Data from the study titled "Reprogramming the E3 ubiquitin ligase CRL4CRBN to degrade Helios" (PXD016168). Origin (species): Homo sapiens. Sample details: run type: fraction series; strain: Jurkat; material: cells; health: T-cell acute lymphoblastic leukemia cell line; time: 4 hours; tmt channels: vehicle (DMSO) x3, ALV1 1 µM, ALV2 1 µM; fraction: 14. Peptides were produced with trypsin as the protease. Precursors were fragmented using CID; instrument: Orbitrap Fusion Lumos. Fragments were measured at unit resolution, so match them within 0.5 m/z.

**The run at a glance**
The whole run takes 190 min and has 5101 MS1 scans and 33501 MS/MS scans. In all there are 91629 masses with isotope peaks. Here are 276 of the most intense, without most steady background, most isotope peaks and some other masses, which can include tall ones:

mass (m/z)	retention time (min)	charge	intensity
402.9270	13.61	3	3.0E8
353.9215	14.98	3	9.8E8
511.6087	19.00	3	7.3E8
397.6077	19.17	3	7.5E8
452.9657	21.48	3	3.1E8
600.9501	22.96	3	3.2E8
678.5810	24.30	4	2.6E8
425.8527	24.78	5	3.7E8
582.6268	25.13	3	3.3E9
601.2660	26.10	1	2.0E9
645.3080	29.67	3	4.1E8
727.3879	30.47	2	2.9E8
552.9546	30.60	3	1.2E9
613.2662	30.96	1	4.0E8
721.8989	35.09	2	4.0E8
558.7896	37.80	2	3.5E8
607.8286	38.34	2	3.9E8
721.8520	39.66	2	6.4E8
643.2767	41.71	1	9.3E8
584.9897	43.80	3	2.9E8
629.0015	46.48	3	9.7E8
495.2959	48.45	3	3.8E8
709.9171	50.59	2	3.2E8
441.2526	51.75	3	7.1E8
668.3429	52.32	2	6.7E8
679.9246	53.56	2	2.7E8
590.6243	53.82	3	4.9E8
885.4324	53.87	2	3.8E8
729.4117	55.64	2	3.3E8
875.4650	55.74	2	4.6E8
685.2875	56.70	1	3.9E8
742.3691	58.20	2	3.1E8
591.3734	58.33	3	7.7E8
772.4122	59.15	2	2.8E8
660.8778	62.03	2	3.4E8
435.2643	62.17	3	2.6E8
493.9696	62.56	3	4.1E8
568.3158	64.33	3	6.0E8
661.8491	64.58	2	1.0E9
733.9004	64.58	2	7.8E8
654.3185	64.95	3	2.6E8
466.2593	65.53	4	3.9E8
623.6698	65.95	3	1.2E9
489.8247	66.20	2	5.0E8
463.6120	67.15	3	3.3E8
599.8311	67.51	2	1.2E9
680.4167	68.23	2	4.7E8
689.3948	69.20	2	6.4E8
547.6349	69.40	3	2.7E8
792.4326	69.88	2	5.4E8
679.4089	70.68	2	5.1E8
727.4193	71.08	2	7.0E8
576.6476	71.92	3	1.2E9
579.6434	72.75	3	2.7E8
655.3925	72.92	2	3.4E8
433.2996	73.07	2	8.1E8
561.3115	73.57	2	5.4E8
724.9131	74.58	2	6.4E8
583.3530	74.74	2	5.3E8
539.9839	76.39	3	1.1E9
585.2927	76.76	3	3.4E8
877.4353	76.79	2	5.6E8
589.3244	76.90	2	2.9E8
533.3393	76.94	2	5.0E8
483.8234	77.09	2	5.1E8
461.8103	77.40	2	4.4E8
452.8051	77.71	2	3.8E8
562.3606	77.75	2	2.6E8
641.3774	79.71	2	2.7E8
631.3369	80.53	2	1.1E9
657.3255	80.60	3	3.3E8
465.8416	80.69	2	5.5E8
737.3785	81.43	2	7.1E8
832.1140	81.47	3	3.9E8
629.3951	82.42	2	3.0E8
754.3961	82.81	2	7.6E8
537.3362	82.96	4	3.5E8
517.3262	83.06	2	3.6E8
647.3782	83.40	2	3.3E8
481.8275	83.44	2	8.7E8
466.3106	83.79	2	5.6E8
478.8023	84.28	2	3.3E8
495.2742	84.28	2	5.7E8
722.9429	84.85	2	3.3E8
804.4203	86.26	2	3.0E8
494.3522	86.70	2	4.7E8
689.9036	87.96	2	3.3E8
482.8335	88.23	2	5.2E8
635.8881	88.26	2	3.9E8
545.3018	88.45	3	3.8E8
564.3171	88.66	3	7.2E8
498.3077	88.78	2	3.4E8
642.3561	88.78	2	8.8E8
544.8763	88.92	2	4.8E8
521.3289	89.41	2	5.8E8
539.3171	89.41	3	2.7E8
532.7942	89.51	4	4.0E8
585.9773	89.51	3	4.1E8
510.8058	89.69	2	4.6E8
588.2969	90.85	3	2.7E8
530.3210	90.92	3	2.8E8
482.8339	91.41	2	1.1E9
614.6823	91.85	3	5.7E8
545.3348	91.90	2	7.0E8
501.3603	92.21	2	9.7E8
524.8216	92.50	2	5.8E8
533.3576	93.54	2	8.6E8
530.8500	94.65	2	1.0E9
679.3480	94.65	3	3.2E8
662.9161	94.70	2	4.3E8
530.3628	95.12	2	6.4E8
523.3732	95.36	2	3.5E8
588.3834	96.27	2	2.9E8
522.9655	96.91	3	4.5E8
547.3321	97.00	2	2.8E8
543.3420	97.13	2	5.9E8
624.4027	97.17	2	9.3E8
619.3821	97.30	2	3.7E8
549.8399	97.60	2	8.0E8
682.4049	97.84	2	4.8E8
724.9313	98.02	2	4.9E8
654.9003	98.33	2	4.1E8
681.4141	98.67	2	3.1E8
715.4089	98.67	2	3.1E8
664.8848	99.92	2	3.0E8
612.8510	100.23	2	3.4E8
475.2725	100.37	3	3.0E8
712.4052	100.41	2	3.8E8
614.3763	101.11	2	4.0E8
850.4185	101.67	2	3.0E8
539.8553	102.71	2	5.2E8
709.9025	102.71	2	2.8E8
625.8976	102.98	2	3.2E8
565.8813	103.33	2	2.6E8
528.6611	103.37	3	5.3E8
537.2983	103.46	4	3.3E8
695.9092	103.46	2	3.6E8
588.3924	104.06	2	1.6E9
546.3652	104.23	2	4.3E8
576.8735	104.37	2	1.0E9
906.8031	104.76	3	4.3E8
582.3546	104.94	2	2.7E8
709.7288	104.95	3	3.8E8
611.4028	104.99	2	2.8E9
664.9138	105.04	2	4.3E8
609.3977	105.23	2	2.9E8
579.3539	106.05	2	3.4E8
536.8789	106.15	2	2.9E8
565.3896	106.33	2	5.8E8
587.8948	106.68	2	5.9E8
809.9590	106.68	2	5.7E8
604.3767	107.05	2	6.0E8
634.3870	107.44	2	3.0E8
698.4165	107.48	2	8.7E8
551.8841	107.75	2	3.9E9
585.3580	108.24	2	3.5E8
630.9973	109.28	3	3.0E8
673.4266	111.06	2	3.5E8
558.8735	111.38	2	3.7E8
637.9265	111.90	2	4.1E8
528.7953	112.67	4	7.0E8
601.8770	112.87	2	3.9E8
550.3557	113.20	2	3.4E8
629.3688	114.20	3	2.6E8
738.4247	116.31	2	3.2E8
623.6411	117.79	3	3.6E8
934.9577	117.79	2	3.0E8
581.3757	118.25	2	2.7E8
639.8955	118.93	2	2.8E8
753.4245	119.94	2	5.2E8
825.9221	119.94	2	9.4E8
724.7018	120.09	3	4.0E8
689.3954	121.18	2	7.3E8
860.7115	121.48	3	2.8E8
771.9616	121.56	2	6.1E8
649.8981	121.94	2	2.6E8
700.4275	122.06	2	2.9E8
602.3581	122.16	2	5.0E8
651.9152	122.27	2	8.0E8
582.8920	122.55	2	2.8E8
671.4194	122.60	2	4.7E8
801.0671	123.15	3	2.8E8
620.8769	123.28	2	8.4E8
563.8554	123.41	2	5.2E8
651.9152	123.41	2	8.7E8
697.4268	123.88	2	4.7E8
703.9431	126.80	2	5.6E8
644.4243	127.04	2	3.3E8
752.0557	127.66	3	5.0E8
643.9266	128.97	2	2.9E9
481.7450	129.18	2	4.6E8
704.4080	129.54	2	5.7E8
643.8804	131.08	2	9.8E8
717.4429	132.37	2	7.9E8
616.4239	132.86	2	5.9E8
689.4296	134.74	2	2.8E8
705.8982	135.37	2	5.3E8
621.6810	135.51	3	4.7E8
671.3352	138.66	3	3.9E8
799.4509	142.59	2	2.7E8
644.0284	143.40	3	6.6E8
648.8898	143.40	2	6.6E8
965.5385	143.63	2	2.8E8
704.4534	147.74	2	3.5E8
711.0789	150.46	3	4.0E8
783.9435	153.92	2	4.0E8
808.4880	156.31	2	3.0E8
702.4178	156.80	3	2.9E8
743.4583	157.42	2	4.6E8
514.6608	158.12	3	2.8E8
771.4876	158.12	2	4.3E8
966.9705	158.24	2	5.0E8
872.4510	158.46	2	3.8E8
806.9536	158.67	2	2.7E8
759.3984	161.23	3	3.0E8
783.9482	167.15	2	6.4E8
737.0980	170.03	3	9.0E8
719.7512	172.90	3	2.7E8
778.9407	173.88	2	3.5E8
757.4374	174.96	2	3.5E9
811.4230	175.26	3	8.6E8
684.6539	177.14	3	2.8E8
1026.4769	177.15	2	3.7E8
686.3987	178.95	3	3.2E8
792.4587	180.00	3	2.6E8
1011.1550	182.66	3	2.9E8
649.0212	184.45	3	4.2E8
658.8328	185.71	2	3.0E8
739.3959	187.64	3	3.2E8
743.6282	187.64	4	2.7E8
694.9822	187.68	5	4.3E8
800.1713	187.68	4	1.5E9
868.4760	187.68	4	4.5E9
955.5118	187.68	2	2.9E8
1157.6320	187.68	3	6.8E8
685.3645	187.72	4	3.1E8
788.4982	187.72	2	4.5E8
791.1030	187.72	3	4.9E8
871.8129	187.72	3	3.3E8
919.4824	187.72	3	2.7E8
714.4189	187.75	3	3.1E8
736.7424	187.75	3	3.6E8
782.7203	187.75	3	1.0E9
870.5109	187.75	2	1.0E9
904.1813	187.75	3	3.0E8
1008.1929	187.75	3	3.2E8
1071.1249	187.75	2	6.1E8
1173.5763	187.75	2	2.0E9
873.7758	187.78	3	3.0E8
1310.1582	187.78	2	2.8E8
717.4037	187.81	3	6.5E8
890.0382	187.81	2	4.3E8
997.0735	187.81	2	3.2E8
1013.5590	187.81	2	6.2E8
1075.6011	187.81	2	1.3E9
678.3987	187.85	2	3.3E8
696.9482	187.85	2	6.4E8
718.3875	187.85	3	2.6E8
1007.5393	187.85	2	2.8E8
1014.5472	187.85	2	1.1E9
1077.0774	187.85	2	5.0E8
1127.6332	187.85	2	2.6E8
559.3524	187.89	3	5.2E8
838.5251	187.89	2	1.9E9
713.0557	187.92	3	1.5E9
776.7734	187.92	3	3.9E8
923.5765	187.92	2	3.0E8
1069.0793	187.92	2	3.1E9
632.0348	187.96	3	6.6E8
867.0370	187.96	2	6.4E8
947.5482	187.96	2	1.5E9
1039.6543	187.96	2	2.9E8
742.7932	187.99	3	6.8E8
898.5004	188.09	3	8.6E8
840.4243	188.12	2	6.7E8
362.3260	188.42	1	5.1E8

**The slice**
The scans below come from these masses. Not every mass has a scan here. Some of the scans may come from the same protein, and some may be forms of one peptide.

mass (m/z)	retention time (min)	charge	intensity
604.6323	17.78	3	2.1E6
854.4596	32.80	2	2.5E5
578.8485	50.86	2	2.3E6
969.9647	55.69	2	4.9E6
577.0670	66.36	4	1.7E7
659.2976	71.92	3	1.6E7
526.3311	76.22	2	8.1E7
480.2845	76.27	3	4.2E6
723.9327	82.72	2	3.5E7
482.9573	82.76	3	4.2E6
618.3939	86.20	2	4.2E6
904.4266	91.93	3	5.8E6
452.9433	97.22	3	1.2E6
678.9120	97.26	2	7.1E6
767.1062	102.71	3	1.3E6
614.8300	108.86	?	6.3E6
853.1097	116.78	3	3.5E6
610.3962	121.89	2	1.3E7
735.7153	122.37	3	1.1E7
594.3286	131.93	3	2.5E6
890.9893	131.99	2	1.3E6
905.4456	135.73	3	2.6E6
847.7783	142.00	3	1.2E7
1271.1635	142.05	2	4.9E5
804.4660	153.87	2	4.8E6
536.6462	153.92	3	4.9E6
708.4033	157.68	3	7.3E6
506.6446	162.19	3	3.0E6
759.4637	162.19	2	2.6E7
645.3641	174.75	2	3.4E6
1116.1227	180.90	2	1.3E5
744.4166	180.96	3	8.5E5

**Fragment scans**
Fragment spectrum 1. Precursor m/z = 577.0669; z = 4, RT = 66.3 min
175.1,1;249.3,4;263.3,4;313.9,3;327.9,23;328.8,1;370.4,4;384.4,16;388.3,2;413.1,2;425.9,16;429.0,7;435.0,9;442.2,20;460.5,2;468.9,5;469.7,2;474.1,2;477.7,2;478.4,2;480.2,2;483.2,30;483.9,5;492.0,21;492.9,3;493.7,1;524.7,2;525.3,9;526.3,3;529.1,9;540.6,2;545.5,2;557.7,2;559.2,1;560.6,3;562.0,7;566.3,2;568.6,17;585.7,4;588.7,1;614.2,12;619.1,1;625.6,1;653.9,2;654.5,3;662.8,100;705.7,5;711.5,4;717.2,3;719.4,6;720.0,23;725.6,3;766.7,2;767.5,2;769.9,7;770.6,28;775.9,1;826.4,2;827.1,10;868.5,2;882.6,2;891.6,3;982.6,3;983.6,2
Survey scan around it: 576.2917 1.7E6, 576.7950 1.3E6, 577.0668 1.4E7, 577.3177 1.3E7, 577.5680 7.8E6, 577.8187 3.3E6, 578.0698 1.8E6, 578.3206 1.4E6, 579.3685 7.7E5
Annotated peaks:
ion	m/z
y(7)^2+	429.0
y(9)^2+ +AE	529.1
y(11)^2+ +GI	614.2
y(12)^2+ +P	662.8
y(12)^3+	442.2
y(13)^2+ +N	719.4
y(14)^2+ +T	769.9
b(3) +[+229.1629]-GTH	525.3
b(4)^2+ +E	327.9
b(5)^2+ +L	384.4
b(6)^2+ +T	435.0
b(7) +N	982.6
b(7)^2+	492.0
b(9)^2+ +PG	568.6
b(12)^2+ +IAE	725.6
b(6)-H2O^2+	425.9
b(7) isotope	983.6
Peptide: [+229.1629]-GTHELTNPGIAEVTIRPDR (prob. 99%)
Source protein: Guanine nucleotide-binding protein subunit beta-like protein 1 (GNB1L, Q9BYB4)

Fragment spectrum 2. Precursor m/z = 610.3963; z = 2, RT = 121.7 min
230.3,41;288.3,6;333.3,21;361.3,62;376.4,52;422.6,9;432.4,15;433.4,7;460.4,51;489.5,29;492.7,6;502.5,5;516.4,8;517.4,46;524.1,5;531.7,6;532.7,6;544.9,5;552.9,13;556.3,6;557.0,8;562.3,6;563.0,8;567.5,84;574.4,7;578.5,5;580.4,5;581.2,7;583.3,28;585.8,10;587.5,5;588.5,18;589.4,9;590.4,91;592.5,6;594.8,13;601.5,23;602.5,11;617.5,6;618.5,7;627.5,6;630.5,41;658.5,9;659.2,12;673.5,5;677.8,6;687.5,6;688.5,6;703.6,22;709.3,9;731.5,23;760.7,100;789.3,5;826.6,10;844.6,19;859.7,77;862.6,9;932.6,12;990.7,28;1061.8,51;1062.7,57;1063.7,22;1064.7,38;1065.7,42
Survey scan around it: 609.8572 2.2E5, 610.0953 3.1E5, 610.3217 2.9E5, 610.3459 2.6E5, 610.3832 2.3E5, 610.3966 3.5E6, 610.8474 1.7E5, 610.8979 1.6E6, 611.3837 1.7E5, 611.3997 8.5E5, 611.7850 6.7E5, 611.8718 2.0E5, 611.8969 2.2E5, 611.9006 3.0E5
Annotated peaks:
ion	m/z
y(1) +K[+229.1629]	376.4
y(2) +L	489.5
y(3) +T	590.4
y(4) +I	703.6
y(5) +G	760.7
y(6) +V	859.7
b(1) +[+229.1629]-M	361.3
b(2) +V	460.4
b(3) +G	517.4
b(4) +I	630.5
b(5) +T	731.5
b(6) +L	844.6
b(6)-H2O	826.6
a(1)	333.3
a(2)	432.4
precursor-H2O^2+	601.5
Peptide: [+229.1629]-MVGITLK[+229.1629] (prob. 90%) / [+229.1629]-MVGLTLK[+229.1629] (prob. 5%)
I/L variants: identical fragment masses.
Source protein: PAX3- and PAX7-binding protein 1 (PAXBP1, Q9Y5B6) (or a close relative)

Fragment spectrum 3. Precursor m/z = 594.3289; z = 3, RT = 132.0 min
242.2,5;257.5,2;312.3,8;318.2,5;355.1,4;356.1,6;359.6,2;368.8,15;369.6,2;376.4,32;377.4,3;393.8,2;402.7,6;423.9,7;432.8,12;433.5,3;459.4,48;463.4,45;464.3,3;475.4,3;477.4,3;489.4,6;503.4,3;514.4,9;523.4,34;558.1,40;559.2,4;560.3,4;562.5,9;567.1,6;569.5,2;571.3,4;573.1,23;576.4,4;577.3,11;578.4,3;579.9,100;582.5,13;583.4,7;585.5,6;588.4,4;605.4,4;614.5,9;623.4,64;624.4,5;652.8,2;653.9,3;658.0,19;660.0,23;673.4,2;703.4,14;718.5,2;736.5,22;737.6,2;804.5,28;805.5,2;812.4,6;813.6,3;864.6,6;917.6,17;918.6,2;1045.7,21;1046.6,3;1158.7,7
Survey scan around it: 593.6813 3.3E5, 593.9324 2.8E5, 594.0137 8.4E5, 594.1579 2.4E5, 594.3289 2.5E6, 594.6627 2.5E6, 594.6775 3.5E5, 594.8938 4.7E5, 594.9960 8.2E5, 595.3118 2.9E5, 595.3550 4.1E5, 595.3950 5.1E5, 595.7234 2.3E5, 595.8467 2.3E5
Annotated peaks:
ion	m/z
y(1) +K[+229.1629]	376.4
y(2) +S	463.4
y(3) +C[+57.0215]	623.4
y(3)^2+	312.3
y(4) +L	736.5
y(4)^2+	368.8
y(5) +Q	864.6
y(5)^2+	432.8
y(6)^2+ +I	489.4
b(4)	673.4
b(5) +M	804.5
b(6) +I	917.6
b(6)^2+	459.4
b(7) +Q	1045.7
b(7)^2+	523.4
b(8) +L	1158.7
b(8)^2+	579.9
b(9)^2+ +C[+57.0215]	660.0
y(3)-H2O	605.4
y(4)-H2O	718.5
b(3)-NH3	569.5
b(5)-H2O^2+	393.8
b(7)-H2O^2+	514.4
b(10)^2+ or y(10)-H2O^2+	703.4
y(1) isotope	377.4
y(2) isotope	464.3
y(3) isotope	624.4
y(4) isotope	737.6
b(5) isotope	805.5
b(6) isotope	918.6
b(7) isotope	1046.6
Peptide: [+229.1629]-QLDSMIQLC[+57.0215]SK[+229.1629] (prob. 99%)
Source protein: BRCA1-associated RING domain protein 1 (BARD1, Q99728)

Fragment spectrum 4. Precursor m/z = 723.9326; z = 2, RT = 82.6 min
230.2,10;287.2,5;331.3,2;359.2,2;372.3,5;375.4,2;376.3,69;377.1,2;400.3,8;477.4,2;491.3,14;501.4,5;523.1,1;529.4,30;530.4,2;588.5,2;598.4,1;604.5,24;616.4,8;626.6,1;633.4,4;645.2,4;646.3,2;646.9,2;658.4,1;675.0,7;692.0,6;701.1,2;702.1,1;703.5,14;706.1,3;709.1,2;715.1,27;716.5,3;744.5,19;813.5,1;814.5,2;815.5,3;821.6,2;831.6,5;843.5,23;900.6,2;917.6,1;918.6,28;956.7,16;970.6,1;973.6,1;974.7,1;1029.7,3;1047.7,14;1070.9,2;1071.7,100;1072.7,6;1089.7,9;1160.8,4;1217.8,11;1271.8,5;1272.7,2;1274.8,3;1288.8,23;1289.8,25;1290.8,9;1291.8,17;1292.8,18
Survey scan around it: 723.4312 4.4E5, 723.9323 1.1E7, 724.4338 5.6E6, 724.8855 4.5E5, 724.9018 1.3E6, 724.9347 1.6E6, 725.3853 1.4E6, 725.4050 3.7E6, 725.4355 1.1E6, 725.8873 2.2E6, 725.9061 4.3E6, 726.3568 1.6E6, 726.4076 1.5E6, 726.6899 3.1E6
Annotated peaks:
ion	m/z
y(1) +K[+229.1629]	376.3
y(2) +D	491.3
y(3) +L	604.5
y(4) +V	703.5
y(5) +Q	831.6
y(6) +S	918.6
y(7) +E	1047.7
y(8) +L	1160.8
b(1) +[+229.1629]-G	287.2
b(2) +L	400.3
b(3) +E	529.4
b(4) +S	616.4
b(5) +Q	744.5
b(6) +V	843.5
b(7) +L	956.7
b(8) +D	1071.7
y(5)-H2O	813.5
y(5)-NH3	814.5
y(6)-H2O	900.6
y(7)-H2O	1029.7
b(4)-H2O	598.4
a(2)	372.3
a(3)	501.4
a(5)	716.5
a(6)	815.5
precursor-H2O^2+	715.1
b(3) isotope	530.4
b(8) isotope	1072.7
Peptide: [+229.1629]-GLESQVLDK[+229.1629] (prob. 99%)
Source protein: Centrosomal protein of 97 kDa (CEP97, Q8IW35)

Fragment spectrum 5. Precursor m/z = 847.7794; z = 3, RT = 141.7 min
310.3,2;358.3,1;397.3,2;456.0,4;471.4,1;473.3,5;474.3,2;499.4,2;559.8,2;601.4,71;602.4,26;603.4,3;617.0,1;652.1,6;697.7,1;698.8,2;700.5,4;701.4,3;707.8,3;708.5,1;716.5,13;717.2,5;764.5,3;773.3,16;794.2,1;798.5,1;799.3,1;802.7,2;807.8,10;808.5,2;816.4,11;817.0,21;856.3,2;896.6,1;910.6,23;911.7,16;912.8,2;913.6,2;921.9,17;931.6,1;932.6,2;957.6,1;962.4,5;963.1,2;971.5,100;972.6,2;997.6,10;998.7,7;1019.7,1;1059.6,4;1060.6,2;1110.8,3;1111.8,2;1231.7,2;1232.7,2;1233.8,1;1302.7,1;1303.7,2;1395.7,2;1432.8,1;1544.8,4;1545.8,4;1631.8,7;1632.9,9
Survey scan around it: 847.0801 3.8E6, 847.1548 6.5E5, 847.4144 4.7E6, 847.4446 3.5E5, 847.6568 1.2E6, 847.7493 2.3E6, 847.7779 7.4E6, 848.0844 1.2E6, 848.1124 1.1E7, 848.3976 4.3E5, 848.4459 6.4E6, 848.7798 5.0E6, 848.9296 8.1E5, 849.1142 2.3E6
Annotated peaks:
ion	m/z
y(5)	601.4
y(6) +V	700.5
y(8) +PL	910.6
y(8)^2+	456.0
y(9) +S	997.6
y(10) +L	1110.8
b(1) +[+229.1629]-Q	358.3
b(2) +L	471.4
b(7)	1059.6
b(9) +NE	1302.7
b(9)^2+	652.1
b(11) +EL	1544.8
b(11)^2+	773.3
b(12) +S	1631.8
b(12)^2+	816.4
b(14)^2+ +PL	921.9
b(15)^2+ +V	971.5
b(12)-H2O^2+	807.8
b(4) or b(10)^2+	716.5
y(8) isotope	911.7
y(9) isotope	998.7
b(7) isotope	1060.6
y(10) isotope	1111.8
b(11) isotope	1545.8
Peptide: [+229.1629]-QLMNQSQNEELSPLVPVETR (prob. 99%)
Source protein: Centrosomal protein of 97 kDa (CEP97, Q8IW35)

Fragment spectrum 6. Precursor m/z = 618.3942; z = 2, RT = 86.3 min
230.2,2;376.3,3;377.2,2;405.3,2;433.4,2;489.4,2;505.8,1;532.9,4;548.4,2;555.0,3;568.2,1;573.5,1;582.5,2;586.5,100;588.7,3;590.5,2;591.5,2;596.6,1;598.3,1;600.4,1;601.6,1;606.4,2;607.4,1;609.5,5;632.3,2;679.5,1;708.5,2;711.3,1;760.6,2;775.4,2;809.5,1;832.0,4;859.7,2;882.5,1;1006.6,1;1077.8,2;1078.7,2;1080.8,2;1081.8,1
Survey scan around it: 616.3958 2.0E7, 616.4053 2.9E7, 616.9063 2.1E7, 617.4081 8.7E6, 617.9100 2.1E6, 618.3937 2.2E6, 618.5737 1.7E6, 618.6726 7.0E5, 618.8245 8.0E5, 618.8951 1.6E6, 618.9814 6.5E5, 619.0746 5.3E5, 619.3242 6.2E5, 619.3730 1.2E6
Compared with scan 2, the neutral mass is about 16.00 Da heavier. Recurring here: scan 2's y(1), y(2), y(3) and y(5).
Annotated peaks:
ion	m/z
y(1) +K[+229.1629]	376.3
y(2) +L	489.4
y(3) +T	590.5
y(5) +GI	760.6
precursor-H2O^2+	609.5
Peptide: [+229.1629]-M[+15.9949]VGITLK[+229.1629] (prob. 80%) / [+229.1629]-M[+15.9949]VGLTLK[+229.1629] (prob. 5%)
I/L variants: identical fragment masses.
Source protein: PAX3- and PAX7-binding protein 1 (PAXBP1, Q9Y5B6) (or a close relative)

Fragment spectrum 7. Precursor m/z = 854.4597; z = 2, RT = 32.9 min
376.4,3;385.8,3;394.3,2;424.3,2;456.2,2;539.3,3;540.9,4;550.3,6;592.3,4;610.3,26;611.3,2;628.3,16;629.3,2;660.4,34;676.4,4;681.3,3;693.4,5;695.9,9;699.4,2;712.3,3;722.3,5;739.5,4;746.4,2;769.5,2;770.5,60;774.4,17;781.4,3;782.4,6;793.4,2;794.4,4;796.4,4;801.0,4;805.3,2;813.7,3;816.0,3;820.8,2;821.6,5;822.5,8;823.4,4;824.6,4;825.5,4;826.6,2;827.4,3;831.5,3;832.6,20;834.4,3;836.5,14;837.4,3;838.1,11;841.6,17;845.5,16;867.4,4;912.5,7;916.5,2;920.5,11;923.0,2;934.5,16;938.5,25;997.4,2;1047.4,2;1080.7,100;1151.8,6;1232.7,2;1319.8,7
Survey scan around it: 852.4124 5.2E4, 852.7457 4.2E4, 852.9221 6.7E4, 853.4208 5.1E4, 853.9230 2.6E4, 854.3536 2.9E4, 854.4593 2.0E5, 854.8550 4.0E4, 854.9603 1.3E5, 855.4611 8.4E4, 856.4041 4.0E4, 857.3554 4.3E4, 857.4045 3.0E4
Annotated peaks:
ion	m/z
y(1) +K[+229.1629]	376.4
y(5)	770.5
y(6) +A	841.6
y(7) +A	912.5
y(9) +PA	1080.7
y(9)^2+	540.9
y(10) +A	1151.8
y(12) +PA	1319.8
y(12)^2+	660.4
y(13)^2+ +A	695.9
b(7)	628.3
b(9) +PA	796.4
b(10) +A	867.4
b(11) +A	938.5
b(6)-H2O	539.3
b(7)-H2O	610.3
b(11)-H2O	920.5
precursor-H2O^2+	845.5
b(7)-H2O isotope	611.3
b(7) isotope	629.3
Peptide: SETAPAAPAAAPPAEK[+229.1629] (prob. 99%)
Source protein: Histone H1.2 (H1-2, P16403)

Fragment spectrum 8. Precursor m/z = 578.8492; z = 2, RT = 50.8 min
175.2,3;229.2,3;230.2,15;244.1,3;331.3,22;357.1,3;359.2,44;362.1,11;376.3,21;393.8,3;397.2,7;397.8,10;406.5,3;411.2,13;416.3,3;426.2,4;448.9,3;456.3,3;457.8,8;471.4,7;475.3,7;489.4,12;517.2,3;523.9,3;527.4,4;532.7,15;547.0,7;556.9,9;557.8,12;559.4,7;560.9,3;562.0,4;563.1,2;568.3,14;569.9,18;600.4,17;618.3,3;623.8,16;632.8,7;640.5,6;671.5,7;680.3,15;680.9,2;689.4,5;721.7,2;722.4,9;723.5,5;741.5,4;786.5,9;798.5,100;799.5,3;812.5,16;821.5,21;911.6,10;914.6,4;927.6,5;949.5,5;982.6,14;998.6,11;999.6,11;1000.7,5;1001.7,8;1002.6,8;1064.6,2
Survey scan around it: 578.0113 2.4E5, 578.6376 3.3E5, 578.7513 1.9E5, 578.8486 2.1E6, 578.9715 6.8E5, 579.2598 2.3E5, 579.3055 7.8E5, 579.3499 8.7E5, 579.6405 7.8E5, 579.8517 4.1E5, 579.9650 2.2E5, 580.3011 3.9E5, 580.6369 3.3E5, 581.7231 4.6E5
Annotated peaks:
ion	m/z
y(1) +R	175.2
y(4) +AVA	416.3
y(8)	798.5
b(1) +[+229.1629]-E	359.2
b(2) +P	456.3
b(3) +A	527.4
b(4) +L	640.5
b(5) +T	741.5
b(6) +A	812.5
b(7) +V	911.6
b(8) +A	982.6
y(2)-NH3	229.2
a(1)	331.3
precursor-H2O^2+	569.9
y(8) isotope	799.5
Peptide: [+229.1629]-EPALTAVAR (prob. 99%)
Source protein: Isoform 2 of Interferon regulatory factor 2-binding protein 2 (IRF2BP2, Q7Z5L9-2)

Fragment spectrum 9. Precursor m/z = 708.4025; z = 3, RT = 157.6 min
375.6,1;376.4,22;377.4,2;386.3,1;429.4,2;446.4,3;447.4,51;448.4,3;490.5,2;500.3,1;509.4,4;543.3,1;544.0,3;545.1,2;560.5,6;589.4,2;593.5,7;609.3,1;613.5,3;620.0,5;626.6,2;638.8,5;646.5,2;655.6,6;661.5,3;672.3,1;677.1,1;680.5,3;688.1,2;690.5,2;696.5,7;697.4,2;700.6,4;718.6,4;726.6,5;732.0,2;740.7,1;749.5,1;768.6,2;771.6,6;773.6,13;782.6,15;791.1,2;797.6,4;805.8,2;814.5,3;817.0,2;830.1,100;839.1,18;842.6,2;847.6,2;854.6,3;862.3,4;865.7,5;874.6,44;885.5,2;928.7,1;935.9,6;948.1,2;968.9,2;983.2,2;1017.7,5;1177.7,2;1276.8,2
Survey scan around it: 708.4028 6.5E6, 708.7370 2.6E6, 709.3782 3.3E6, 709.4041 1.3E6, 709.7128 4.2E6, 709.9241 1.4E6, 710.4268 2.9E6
Annotated peaks:
ion	m/z
y(1) +K[+229.1629]	376.4
y(2) +A	447.4
y(3) +L	560.5
y(4) +T	661.5
y(5) +G	718.6
y(6) +E	847.6
y(14)^2+	862.3
b(4)	613.5
b(5) +I	726.6
b(6) +A	797.6
b(7) +G	854.6
b(8) +Y	1017.7
b(8)^2+	509.4
b(9) +C[+57.0215]	1177.7
b(9)^2+	589.4
b(10) +V	1276.8
b(12)^2+ +EG	732.0
b(13)^2+ +T	782.6
b(14)^2+ +L	839.1
b(15)^2+ +A	874.6
y(5)-H2O	700.6
b(13)-H2O^2+	773.6
b(14)-H2O^2+	830.1
b(15)-H2O^2+	865.7
y(1) isotope	377.4
y(2) isotope	448.4
Peptide: [+229.1629]-NGVIIAGYC[+57.0215]VEGTLAK[+229.1629] (prob. 99%)
Source protein: Cleavage and polyadenylation specificity factor subunit 3 (CPSF3, Q9UKF6)

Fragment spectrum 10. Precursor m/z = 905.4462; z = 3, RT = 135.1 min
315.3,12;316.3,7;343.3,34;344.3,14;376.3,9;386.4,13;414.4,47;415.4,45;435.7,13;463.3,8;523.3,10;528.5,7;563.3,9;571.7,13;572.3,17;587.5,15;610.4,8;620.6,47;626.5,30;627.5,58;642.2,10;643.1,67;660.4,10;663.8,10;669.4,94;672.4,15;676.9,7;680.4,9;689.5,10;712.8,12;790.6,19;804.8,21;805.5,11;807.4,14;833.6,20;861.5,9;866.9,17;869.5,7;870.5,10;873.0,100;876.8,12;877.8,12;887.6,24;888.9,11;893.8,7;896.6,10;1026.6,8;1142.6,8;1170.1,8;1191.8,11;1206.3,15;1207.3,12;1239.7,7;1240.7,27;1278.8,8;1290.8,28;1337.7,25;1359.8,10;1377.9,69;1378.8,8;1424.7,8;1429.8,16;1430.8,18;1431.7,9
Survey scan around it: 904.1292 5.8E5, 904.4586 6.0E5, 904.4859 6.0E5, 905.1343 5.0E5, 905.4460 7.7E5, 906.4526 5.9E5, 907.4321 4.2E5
Annotated peaks:
ion	m/z
y(3) +SNR	376.3
y(5) +PH	610.4
y(11)	1240.7
y(11)^3+	414.4
y(12) +P	1337.7
y(12)^2+	669.4
y(13) +S	1424.7
y(13)^2+	712.8
b(1) +[+229.1629]-I	343.3
b(4) +PMT	672.4
b(9)	1191.8
b(10) +V	1290.8
b(11) +S	1377.9
b(11)^2+	689.5
b(20)^2+	1170.1
y(12)-H3PO4	1239.7
y(12)-H2O^2+	660.4
b(8)-H2O	1026.6
b(11)-H2O^2+	680.4
a(1)	315.3
y(12)-H3PO4^2+ or y(11)^2+	620.6
b(6) or y(16)-H2O^2+	870.5
precursor-H3PO4^3+	873.0
b(11) isotope	1378.8
Peptide: [+229.1629]-IPMTPTSSFVSPPPPTAS[+79.9663]PHSNR (prob. 90%) / [+229.1629]-IPMTPTSSFVSPPPPT[+79.9663]ASPHSNR (prob. 5%)
The site of the modification is ambiguous.
Source protein: Isoform 2 of Interferon regulatory factor 2-binding protein 2 (IRF2BP2, Q7Z5L9-2) (or a close relative)

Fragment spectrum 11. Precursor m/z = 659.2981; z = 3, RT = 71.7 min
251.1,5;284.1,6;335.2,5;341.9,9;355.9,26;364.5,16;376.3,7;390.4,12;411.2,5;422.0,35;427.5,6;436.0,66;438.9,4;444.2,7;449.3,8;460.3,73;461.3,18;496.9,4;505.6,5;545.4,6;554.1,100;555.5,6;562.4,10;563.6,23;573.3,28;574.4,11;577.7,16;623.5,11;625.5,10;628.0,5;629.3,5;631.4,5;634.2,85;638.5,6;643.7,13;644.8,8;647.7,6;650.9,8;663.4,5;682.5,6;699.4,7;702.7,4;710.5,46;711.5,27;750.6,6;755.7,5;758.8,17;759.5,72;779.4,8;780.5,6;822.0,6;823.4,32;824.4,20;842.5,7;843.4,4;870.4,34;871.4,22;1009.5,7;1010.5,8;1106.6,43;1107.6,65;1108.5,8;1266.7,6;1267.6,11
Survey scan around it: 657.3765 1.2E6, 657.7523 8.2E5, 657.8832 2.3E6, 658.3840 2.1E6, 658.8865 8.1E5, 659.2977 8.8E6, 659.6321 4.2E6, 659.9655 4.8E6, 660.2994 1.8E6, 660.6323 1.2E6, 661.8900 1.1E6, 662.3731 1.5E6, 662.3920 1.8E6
Annotated peaks:
ion	m/z
y(2) +C[+57.0215]R	335.2
y(3) +N	449.3
y(4) +L	562.4
y(5) +T	663.4
y(6) +C[+57.0215]	823.4
y(7) +W	1009.5
y(8) +P	1106.6
y(8)^2+	554.1
y(9) +C[+57.0215]	1266.7
y(9)^2+	634.2
y(11)^2+ +LH	758.8
b(2) +[+229.1629]-DD	460.3
b(3) +L	573.3
b(4) +H	710.5
b(4)^2+	355.9
b(5) +C[+57.0215]	870.4
b(5)^2+	436.0
b(7)^2+ +PW	577.7
a(5)	842.5
b(2) isotope	461.3
b(3) isotope	574.4
b(4) isotope	711.5
y(6) isotope	824.4
b(5) isotope	871.4
Peptide: [+229.1629]-DDLHC[+57.0215]PWC[+57.0215]TLNC[+57.0215]R (prob. 99%)
Source protein: Polycomb protein SUZ12 (SUZ12, Q15022)

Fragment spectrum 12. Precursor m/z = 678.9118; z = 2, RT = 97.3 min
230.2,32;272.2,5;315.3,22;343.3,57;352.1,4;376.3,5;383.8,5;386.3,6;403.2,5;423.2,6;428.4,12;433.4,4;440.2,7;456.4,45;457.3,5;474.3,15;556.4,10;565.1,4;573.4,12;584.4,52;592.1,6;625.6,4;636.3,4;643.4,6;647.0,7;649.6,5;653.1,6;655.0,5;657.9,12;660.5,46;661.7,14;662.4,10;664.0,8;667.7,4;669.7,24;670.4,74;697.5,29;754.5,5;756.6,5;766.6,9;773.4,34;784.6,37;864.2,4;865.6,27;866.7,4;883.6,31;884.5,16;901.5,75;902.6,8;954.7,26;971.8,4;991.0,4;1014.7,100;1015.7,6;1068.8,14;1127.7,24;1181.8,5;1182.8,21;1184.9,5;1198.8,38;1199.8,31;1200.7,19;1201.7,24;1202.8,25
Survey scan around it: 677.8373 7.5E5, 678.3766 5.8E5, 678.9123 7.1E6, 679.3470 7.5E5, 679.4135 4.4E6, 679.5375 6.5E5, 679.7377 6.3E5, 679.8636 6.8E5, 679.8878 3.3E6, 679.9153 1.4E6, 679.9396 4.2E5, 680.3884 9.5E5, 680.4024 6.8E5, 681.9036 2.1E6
Annotated peaks:
ion	m/z
y(3) +NNR	403.2
y(4) +A	474.3
y(5) +V	573.4
y(6) +S	660.5
y(7) +L	773.4
y(8) +Q	901.5
y(9) +I	1014.7
b(1) +[+229.1629]-L	343.3
b(2) +I	456.4
b(3) +Q	584.4
b(4) +L	697.5
b(5) +S	784.6
b(6) +V	883.6
b(7) +A	954.7
b(8) +N	1068.8
b(9) +N	1182.8
y(2)-NH3	272.2
y(3)-NH3	386.3
y(6)-NH3	643.4
b(5)-H2O	766.6
b(6)-H2O	865.6
a(1)	315.3
a(2)	428.4
a(3) or y(5)-NH3	556.4
precursor-H2O^2+	670.4
y(8) isotope	902.6
y(9) isotope	1015.7
Peptide: [+229.1629]-LIQLSVANNR (prob. 99%)
Source protein: Centrosomal protein of 97 kDa (CEP97, Q8IW35)

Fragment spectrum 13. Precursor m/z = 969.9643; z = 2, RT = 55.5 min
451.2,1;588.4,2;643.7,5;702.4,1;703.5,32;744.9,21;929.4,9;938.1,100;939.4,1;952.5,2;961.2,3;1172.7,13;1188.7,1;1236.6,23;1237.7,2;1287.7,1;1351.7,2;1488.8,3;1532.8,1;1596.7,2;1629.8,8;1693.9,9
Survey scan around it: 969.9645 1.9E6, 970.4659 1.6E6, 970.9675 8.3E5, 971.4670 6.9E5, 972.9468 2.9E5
Annotated peaks:
ion	m/z
y(9)	952.5
y(12) +GIN	1236.6
y(13) +N[+0.9840]	1351.7
y(15) +NM	1596.7
b(3) +[+229.1629]-INM	588.4
b(4) +N[+0.9840]	703.5
b(9)	1188.7
b(14)	1693.9
precursor-H2O^2+	961.2
y(12) isotope	1237.7
Peptide: [+229.1629]-INMN[+0.9840]GINNSSGM[+15.9949]VDAR (prob. 80%) / [+229.1629]-INMNGIN[+0.9840]NSSGM[+15.9949]VDAR (prob. 5%) / something unlisted (prob. 15%)
The site of the modification is ambiguous.
Source protein: Ubiquitin-conjugating enzyme E2 variant 2 (UBE2V2, Q15819)

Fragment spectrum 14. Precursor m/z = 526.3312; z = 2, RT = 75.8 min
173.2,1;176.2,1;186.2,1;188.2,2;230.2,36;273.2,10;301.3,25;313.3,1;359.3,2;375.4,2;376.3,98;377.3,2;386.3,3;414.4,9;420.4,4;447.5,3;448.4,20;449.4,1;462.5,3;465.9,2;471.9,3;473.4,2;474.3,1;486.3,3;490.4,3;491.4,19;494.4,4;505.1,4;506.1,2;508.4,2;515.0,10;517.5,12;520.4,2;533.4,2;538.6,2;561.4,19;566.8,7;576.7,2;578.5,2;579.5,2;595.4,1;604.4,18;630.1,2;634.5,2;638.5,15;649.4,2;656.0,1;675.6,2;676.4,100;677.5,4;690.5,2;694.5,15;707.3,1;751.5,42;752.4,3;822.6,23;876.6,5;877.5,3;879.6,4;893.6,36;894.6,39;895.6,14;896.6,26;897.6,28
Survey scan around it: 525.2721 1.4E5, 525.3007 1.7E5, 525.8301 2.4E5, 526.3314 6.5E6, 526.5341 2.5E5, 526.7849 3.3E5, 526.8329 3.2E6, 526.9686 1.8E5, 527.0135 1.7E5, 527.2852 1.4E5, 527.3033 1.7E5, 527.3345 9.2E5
Annotated peaks: none
Peptide: no reliable match

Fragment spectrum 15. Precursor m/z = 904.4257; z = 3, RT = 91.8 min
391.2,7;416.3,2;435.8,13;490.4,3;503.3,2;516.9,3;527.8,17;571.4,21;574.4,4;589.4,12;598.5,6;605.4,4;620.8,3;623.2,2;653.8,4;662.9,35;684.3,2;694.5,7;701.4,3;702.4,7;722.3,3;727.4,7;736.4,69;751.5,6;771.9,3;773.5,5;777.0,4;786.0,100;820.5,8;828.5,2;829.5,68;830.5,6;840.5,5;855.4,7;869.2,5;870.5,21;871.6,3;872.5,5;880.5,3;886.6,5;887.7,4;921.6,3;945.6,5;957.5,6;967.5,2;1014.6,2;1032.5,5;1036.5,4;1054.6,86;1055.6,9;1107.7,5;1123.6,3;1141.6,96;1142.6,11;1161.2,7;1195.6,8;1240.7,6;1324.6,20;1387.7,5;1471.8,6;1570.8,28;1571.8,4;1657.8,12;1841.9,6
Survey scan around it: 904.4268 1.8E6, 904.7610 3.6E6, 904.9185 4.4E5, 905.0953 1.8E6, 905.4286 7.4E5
Annotated peaks:
ion	m/z
y(3) +SER	391.2
y(4) +V	490.4
y(5) +D	605.4
y(7) +PA	773.5
y(8) +P	870.5
y(8)^2+	435.8
y(9) +S	957.5
y(10) +P	1054.6
y(10)^2+	527.8
y(11) +S	1141.6
y(11)^2+	571.4
y(12) +V	1240.7
y(12)^2+	620.8
y(13) +F	1387.7
y(13)^2+	694.5
y(15)^2+ +YE	840.5
b(2) +[+229.1629]-DA	416.3
b(3) +S	503.3
b(4) +A	574.4
b(5) +Q	702.4
b(7) +QD	945.6
b(8) +S	1032.5
b(9) +Y	1195.6
b(10) +E	1324.6
b(10)^2+	662.9
b(11) +F	1471.8
b(11)^2+	736.4
b(12) +V	1570.8
b(12)^2+	786.0
b(13) +S	1657.8
b(13)^2+	829.5
b(15) +PS	1841.9
b(15)^2+	921.6
b(20)^2+	1161.2
y(10)-H2O	1036.5
y(11)-H2O	1123.6
b(5)-H2O	684.3
b(8)-H2O	1014.6
b(11)-H2O^2+	727.4
b(12)-H2O^2+	777.0
b(13)-H2O^2+	820.5
y(8) isotope	871.6
y(10) isotope	1055.6
y(11) isotope	1142.6
b(12) isotope	1571.8
Peptide: [+229.1629]-DASAQQDSYEFVSPSPPADVSER (prob. 99%)
Source protein: BRCA1-associated RING domain protein 1 (BARD1, Q99728)

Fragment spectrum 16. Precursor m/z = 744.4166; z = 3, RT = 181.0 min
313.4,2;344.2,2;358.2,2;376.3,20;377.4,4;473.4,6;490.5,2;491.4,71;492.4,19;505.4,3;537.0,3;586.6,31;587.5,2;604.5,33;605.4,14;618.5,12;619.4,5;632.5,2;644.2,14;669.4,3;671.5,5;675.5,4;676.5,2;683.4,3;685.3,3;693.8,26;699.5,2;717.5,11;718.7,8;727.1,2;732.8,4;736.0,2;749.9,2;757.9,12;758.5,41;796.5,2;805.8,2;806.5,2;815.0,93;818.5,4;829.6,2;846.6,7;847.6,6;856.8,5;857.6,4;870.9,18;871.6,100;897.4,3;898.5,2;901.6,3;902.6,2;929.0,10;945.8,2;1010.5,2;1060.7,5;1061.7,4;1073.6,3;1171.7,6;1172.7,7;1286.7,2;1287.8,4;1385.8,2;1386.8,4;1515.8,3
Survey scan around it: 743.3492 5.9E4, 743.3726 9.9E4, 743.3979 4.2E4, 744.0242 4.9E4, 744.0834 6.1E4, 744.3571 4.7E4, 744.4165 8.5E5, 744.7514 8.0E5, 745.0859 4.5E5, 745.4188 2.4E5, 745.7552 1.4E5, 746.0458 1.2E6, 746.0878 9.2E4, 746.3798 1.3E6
Annotated peaks:
ion	m/z
y(1) +K[+229.1629]	376.3
y(2) +D	491.4
y(3) +I	604.5
y(4) +L	717.5
y(5) +E	846.6
y(7) +DV	1060.7
b(2) +[+229.1629]-QF	505.4
b(3) +L	618.5
b(4) +G	675.5
b(6) +PE	901.6
b(8)^2+ +GN	537.0
b(9) +V	1171.7
b(9)^2+	586.6
b(10) +D	1286.7
b(10)^2+	644.2
b(11) +V	1385.8
b(11)^2+	693.8
b(12)^2+ +E	757.9
b(14)^2+ +LI	870.9
y(4)-H2O	699.5
y(1) isotope	377.4
y(2) isotope	492.4
y(3) isotope	605.4
b(3) isotope	619.4
b(4) isotope	676.5
b(6) isotope	902.6
Peptide: [+229.1629]-QFLGPEGNVDVELIDK[+229.1629] (prob. 99%)
Source protein: Caspase recruitment domain-containing protein 8 (CARD8, Q9Y2G2)

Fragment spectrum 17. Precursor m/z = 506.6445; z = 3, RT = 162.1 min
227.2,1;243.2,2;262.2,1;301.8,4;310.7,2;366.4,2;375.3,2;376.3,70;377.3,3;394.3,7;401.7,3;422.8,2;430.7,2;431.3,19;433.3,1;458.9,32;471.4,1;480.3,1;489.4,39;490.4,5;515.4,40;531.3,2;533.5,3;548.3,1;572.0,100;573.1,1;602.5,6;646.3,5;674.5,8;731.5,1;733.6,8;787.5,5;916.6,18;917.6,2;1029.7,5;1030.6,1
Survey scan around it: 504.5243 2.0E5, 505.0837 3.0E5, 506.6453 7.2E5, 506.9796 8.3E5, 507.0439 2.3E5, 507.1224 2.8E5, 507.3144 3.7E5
Annotated peaks:
ion	m/z
y(1) +K[+229.1629]	376.3
y(2) +L	489.4
y(3) +L	602.5
y(3)^2+	301.8
y(4) +E	731.5
y(5)^2+ +I	422.8
b(4)	674.5
b(5) +I	787.5
b(5)^2+	394.3
b(6) +E	916.6
b(6)^2+	458.9
b(7) +L	1029.7
b(7)^2+	515.4
b(8)^2+ +L	572.0
y(1) isotope	377.3
y(2) isotope	490.4
b(6) isotope	917.6
b(7) isotope	1030.6
Peptide: [+229.1629]-SDLEIELLK[+229.1629] (prob. 95%)
Source protein: Protein FAM107B (FAM107B, Q9H098)

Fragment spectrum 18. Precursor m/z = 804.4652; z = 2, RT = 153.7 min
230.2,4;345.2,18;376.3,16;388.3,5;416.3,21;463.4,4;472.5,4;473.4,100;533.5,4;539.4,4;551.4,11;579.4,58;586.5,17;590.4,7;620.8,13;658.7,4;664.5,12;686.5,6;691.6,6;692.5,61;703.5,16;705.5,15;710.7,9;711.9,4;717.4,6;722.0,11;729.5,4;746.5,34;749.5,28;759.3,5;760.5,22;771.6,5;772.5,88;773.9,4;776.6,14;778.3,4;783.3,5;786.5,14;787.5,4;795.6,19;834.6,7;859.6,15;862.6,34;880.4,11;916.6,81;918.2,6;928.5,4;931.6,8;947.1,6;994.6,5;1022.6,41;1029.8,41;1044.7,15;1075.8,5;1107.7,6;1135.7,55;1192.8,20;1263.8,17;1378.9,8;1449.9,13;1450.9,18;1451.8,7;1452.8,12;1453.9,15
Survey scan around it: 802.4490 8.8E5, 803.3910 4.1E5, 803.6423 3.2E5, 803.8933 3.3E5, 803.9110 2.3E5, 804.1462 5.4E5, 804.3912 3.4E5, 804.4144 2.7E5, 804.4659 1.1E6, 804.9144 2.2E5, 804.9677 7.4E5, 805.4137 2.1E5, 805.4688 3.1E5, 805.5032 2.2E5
Annotated peaks:
ion	m/z
y(1) +K[+229.1629]	376.3
y(2) +P	473.4
y(3) +L	586.5
y(4) +C[+57.0215]	746.5
y(5) +L	859.6
y(6) +G	916.6
y(7) +I	1029.8
y(8) +Y	1192.8
y(9) +A	1263.8
b(1) +[+229.1629]-D	345.2
b(2) +A	416.3
b(3) +Y	579.4
b(4) +I	692.5
b(5) +G	749.5
b(6) +L	862.6
b(7) +C[+57.0215]	1022.6
b(8) +L	1135.7
y(4)-NH3	729.5
a(2)	388.3
a(3)	551.4
a(4)	664.5
a(6)	834.6
a(7)	994.6
a(8)	1107.7
precursor-H2O^2+	795.6
Peptide: [+229.1629]-DAYIGLC[+57.0215]LPK[+229.1629] (prob. 99%)
Source protein: PAX3- and PAX7-binding protein 1 (PAXBP1, Q9Y5B6)

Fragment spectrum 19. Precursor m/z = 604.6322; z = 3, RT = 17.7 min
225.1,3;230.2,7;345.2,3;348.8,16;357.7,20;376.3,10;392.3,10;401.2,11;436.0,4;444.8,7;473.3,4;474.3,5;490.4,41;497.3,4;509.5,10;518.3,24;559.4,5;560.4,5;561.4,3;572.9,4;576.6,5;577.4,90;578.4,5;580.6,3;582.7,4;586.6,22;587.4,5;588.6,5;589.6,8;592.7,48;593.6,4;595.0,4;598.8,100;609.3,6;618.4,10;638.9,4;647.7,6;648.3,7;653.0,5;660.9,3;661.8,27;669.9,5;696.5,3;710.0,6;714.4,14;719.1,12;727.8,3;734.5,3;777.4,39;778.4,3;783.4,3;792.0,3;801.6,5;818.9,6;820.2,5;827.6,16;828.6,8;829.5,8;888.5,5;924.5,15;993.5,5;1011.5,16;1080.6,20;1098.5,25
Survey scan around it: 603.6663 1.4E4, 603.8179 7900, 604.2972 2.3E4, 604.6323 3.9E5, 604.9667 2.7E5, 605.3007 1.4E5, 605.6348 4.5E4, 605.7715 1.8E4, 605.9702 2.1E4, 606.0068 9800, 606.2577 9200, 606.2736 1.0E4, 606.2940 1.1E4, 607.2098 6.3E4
Annotated peaks:
ion	m/z
y(1) +K[+229.1629]	376.3
y(2) +N	490.4
y(3) +S	577.4
y(4) +H	714.4
y(4)^2+	357.7
y(5) +S	801.6
y(5)^2+	401.2
y(6) +S	888.5
y(6)^2+	444.8
y(7)^2+ +F	518.3
y(10)^2+ +SSE	669.9
y(11)^2+ +E	734.5
b(1) +[+229.1629]-D	345.2
b(2) +E	474.3
b(4) +SS	648.3
b(5) +E	777.4
b(6) +F	924.5
b(7) +S	1011.5
b(8) +S	1098.5
b(9)^2+ +H	618.4
b(10)^2+ +S	661.8
b(11)^2+ +N	719.1
y(3)-H2O	559.4
y(4)-H2O	696.5
y(7)-H2O^2+	509.5
b(7)-H2O	993.5
b(7)-H2O^2+	497.3
b(8)-H2O	1080.6
precursor-H2O^3+	598.8
y(3) isotope	578.4
b(5) isotope	778.4
Peptide: [+229.1629]-DESSEFSSHSNK[+229.1629] (prob. 99%)
Source protein: PAX3- and PAX7-binding protein 1 (PAXBP1, Q9Y5B6)

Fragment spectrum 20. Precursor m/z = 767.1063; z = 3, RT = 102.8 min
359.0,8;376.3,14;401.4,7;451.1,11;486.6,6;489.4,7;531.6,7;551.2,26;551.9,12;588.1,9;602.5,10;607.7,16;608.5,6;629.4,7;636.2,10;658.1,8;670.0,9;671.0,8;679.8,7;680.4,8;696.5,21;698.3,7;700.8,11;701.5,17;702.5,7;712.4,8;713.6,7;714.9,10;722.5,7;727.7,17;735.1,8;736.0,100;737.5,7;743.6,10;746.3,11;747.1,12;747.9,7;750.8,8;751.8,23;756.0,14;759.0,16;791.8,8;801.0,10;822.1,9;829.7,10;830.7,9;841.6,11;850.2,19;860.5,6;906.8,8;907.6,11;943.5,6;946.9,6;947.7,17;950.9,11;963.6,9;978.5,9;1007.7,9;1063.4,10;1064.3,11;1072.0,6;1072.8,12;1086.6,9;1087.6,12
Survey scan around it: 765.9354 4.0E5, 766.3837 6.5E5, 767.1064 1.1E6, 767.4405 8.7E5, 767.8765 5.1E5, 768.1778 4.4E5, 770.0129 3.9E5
Annotated peaks:
ion	m/z
y(3) +LIR	401.4
y(9)	1086.6
y(13)^2+	736.0
b(2)^2+ +[+229.1629]-K[+229.1629]E	359.0
b(3) +I	829.7
b(5)^2+ +AA	486.6
b(7)^2+ +EL	607.7
b(8)^2+ +G	636.2
b(15)^2+	1063.4
b(4)^2+ or y(7)^2+	451.1
b(9)^2+ or y(12)^2+	700.8
Peptide: [+229.1629]-K[+229.1629]EIAAELGEQNQELIR (prob. 98%)
Source protein: Nucleolar protein 9 (NOP9, Q86U38)

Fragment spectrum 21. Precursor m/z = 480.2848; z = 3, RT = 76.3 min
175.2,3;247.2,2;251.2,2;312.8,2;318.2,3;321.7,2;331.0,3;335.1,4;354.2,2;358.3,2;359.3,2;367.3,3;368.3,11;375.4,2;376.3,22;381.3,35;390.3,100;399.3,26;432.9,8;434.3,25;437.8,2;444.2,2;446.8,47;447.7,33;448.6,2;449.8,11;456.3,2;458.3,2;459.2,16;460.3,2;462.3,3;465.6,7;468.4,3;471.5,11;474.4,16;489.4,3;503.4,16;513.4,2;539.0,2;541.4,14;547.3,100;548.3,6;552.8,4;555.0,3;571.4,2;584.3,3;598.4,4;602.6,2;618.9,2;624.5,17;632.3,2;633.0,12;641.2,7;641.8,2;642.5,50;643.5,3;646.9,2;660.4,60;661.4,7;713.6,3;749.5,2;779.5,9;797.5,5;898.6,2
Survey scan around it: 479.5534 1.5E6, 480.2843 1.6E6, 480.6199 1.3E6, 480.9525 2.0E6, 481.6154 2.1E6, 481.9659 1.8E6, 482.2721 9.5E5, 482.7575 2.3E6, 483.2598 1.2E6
Annotated peaks:
ion	m/z
y(1) +R	175.2
y(3) +VC[+57.0215]	434.3
y(4) +L	547.3
y(5) +I	660.4
y(6) +H	797.5
y(6)^2+	399.3
y(7)^2+ +T	449.8
y(9)^2+ +PI	555.0
b(3) +[+229.1629]-TPI	541.4
b(4) +T	642.5
b(5) +H	779.5
b(5)^2+	390.3
b(6)^2+ +I	446.8
b(7)^2+ +L	503.4
b(8)^2+ +V	552.8
b(9)^2+ +C[+57.0215]	633.0
y(2)-NH3	318.2
b(4)-H2O	624.5
b(5)-H2O^2+	381.3
b(6)-H2O^2+	437.8
a(3)	513.4
precursor-H2O^3+	474.4
y(4) isotope	548.3
b(4) isotope	643.5
y(5) isotope	661.4
Peptide: [+229.1629]-TPITHILVC[+57.0215]R (prob. 99%)
Source protein: Polycomb protein SUZ12 (SUZ12, Q15022)

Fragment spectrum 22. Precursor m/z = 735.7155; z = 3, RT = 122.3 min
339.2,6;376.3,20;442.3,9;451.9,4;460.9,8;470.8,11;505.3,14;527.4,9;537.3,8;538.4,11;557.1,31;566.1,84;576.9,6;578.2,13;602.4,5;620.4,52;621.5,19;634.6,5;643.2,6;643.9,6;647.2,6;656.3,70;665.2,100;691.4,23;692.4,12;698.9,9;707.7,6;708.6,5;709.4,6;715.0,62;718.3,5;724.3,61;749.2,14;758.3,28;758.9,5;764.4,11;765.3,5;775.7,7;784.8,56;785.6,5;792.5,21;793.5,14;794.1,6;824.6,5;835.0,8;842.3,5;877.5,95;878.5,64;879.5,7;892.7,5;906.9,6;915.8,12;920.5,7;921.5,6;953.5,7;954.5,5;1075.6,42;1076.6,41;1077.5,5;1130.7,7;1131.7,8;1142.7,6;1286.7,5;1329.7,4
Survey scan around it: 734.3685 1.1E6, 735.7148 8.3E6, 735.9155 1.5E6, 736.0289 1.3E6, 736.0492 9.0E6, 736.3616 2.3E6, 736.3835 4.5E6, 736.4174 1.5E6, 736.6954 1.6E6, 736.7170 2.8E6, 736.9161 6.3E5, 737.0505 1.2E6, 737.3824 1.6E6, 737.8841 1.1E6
Annotated peaks:
ion	m/z
y(1) +K[+229.1629]	376.3
y(2) +E	505.3
y(3) +D	620.4
y(4) +A	691.4
y(5) +T	792.5
y(6) +Q	920.5
y(6)^2+	460.9
y(8) +PL	1130.7
y(8)^2+	566.1
y(10)^2+ +PT	665.2
b(4)	764.4
b(5) +I	877.5
b(7) +PT	1075.6
b(7)^2+	538.4
b(11)^2+	758.3
b(14)^2+ +ADE	915.8
y(3)-H2O	602.4
b(11)-H2O^2+	749.2
y(3) isotope	621.5
y(4) isotope	692.4
b(4) isotope	765.3
b(5) isotope	878.5
Peptide: [+229.1629]-C[+57.0215]VC[+57.0215]DIPTPLQTADEK[+229.1629] (prob. 99%)
Source protein: Gametogenetin-binding protein 2 (GGNBP2, Q9H3C7)

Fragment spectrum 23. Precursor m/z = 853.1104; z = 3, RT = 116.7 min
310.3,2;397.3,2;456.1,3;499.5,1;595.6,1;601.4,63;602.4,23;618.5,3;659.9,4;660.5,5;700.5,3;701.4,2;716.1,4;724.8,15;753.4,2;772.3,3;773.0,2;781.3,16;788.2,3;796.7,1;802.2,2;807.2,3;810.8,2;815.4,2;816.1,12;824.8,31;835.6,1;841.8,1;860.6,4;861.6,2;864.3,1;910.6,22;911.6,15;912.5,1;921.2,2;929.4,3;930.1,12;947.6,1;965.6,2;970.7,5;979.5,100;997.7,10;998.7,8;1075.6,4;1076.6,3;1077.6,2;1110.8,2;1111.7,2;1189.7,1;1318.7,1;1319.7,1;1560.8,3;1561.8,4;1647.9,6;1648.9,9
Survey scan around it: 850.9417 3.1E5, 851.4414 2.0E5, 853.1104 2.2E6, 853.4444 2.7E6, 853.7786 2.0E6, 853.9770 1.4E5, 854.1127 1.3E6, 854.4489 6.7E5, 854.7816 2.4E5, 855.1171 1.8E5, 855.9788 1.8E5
Relative to scan 5, the neutral mass is about 15.99 Da heavier. Shared peaks include that scan's y(5), y(6), y(8), y(8)^2+, y(9) and y(10). Shifted by that mass, divided by the ion's charge: scan 5's b(7) to 1075.6, b(9) to 1318.7, b(9)^2+ to 659.9, b(11) to 1560.8, b(11)^2+ to 781.3.
Annotated peaks:
ion	m/z
y(5)	601.4
y(6) +V	700.5
y(8) +PL	910.6
y(8)^2+	456.1
y(9) +S	997.7
y(10) +L	1110.8
b(3) +[+229.1629]-QLM[+15.9949]	618.5
b(5) +NQ	860.6
b(6) +S	947.6
b(7) +Q	1075.6
b(8) +N	1189.7
b(9) +E	1318.7
b(9)^2+	659.9
b(10)^2+ +E	724.8
b(11) +L	1560.8
b(11)^2+	781.3
b(12) +S	1647.9
b(12)^2+	824.8
b(12)-H2O^2+	815.4
y(5) isotope	602.4
b(5) isotope	861.6
y(8) isotope	911.6
b(7) isotope	1076.6
b(9) isotope	1319.7
Peptide: [+229.1629]-QLM[+15.9949]NQSQNEELSPLVPVETR (prob. 99%)
Source protein: Centrosomal protein of 97 kDa (CEP97, Q8IW35)

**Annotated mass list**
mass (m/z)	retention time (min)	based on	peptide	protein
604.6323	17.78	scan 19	[+229.1629]-DESSEFSSHSNK[+229.1629]	PAXBP1
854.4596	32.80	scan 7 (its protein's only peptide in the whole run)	SETAPAAPAAAPPAEK[+229.1629]	H1-2 (rests on one peptide)
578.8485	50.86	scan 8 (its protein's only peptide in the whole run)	[+229.1629]-EPALTAVAR	IRF2BP2 (rests on one peptide)
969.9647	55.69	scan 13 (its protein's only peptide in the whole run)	[+229.1629]-INMN[+0.9840]GINNSSGM[+15.9949]VDAR (site uncertain)	UBE2V2 (rests on one peptide)
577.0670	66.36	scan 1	[+229.1629]-GTHELTNPGIAEVTIRPDR	GNB1L
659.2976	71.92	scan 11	[+229.1629]-DDLHC[+57.0215]PWC[+57.0215]TLNC[+57.0215]R	SUZ12
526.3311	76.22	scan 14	unknown	-
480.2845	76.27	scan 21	[+229.1629]-TPITHILVC[+57.0215]R	SUZ12
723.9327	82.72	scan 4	[+229.1629]-GLESQVLDK[+229.1629]	CEP97
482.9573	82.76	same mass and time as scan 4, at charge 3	[+229.1629]-GLESQVLDK[+229.1629]	CEP97
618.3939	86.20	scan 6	[+229.1629]-M[+15.9949]VGITLK[+229.1629] (I or L uncertain)	PAXBP1 (or a close relative)
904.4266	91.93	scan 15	[+229.1629]-DASAQQDSYEFVSPSPPADVSER	BARD1
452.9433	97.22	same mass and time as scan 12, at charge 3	[+229.1629]-LIQLSVANNR	CEP97
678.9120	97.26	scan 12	[+229.1629]-LIQLSVANNR	CEP97
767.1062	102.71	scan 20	[+229.1629]-K[+229.1629]EIAAELGEQNQELIR	NOP9
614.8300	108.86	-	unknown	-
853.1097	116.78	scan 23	[+229.1629]-QLM[+15.9949]NQSQNEELSPLVPVETR	CEP97
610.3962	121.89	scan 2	[+229.1629]-MVGITLK[+229.1629]	PAXBP1 (or a close relative)
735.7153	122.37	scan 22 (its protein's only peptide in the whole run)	[+229.1629]-C[+57.0215]VC[+57.0215]DIPTPLQTADEK[+229.1629]	GGNBP2 (rests on one peptide)
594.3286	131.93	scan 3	[+229.1629]-QLDSMIQLC[+57.0215]SK[+229.1629]	BARD1
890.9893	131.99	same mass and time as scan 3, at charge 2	[+229.1629]-QLDSMIQLC[+57.0215]SK[+229.1629]	BARD1
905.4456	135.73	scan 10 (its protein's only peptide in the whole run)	[+229.1629]-IPMTPTSSFVSPPPPTAS[+79.9663]PHSNR (site uncertain)	IRF2BP2 (or a close relative) (rests on one peptide)
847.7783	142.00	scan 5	[+229.1629]-QLMNQSQNEELSPLVPVETR	CEP97
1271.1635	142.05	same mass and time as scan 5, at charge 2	[+229.1629]-QLMNQSQNEELSPLVPVETR	CEP97
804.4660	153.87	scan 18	[+229.1629]-DAYIGLC[+57.0215]LPK[+229.1629]	PAXBP1
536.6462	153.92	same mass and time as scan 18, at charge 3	[+229.1629]-DAYIGLC[+57.0215]LPK[+229.1629]	PAXBP1
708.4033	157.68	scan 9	[+229.1629]-NGVIIAGYC[+57.0215]VEGTLAK[+229.1629]	CPSF3
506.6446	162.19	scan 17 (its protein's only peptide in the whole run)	[+229.1629]-SDLEIELLK[+229.1629]	FAM107B (rests on one peptide)
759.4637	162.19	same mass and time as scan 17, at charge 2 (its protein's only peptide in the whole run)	[+229.1629]-SDLEIELLK[+229.1629]	FAM107B (rests on one peptide)
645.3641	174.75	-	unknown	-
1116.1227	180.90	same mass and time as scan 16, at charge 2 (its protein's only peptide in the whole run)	[+229.1629]-QFLGPEGNVDVELIDK[+229.1629]	CARD8 (rests on one peptide)
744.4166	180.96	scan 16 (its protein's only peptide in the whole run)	[+229.1629]-QFLGPEGNVDVELIDK[+229.1629]	CARD8 (rests on one peptide)

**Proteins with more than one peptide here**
- Scans 2, 6, 18 and 19: 3 peptides of PAX3- and PAX7-binding protein 1 (PAXBP1, Q9Y5B6). These scans cover residues 493-504, 615-624 and 707-713 of its 917 residues. 1 of the peptides could also come from a close relative.
- Scans 3 and 15: 2 peptides of BRCA1-associated RING domain protein 1 (BARD1, Q99728). These scans cover residues 100-110 and 172-194 of its 777 residues.
- Scans 4, 5, 12 and 23: 3 peptides of Centrosomal protein of 97 kDa (CEP97, Q8IW35). These scans cover residues 60-69, 303-322 and 442-450 of its 865 residues.
- Scans 8 and 10: 2 peptides of Isoform 2 of Interferon regulatory factor 2-binding protein 2 (IRF2BP2, Q7Z5L9-2). These scans cover residues 328-336 and 373-395 of its 571 residues. 1 of the peptides could also come from a close relative.
- Scans 11 and 21: 2 peptides of Polycomb protein SUZ12 (SUZ12, Q15022). These scans cover residues 446-458 and 523-532 of its 739 residues.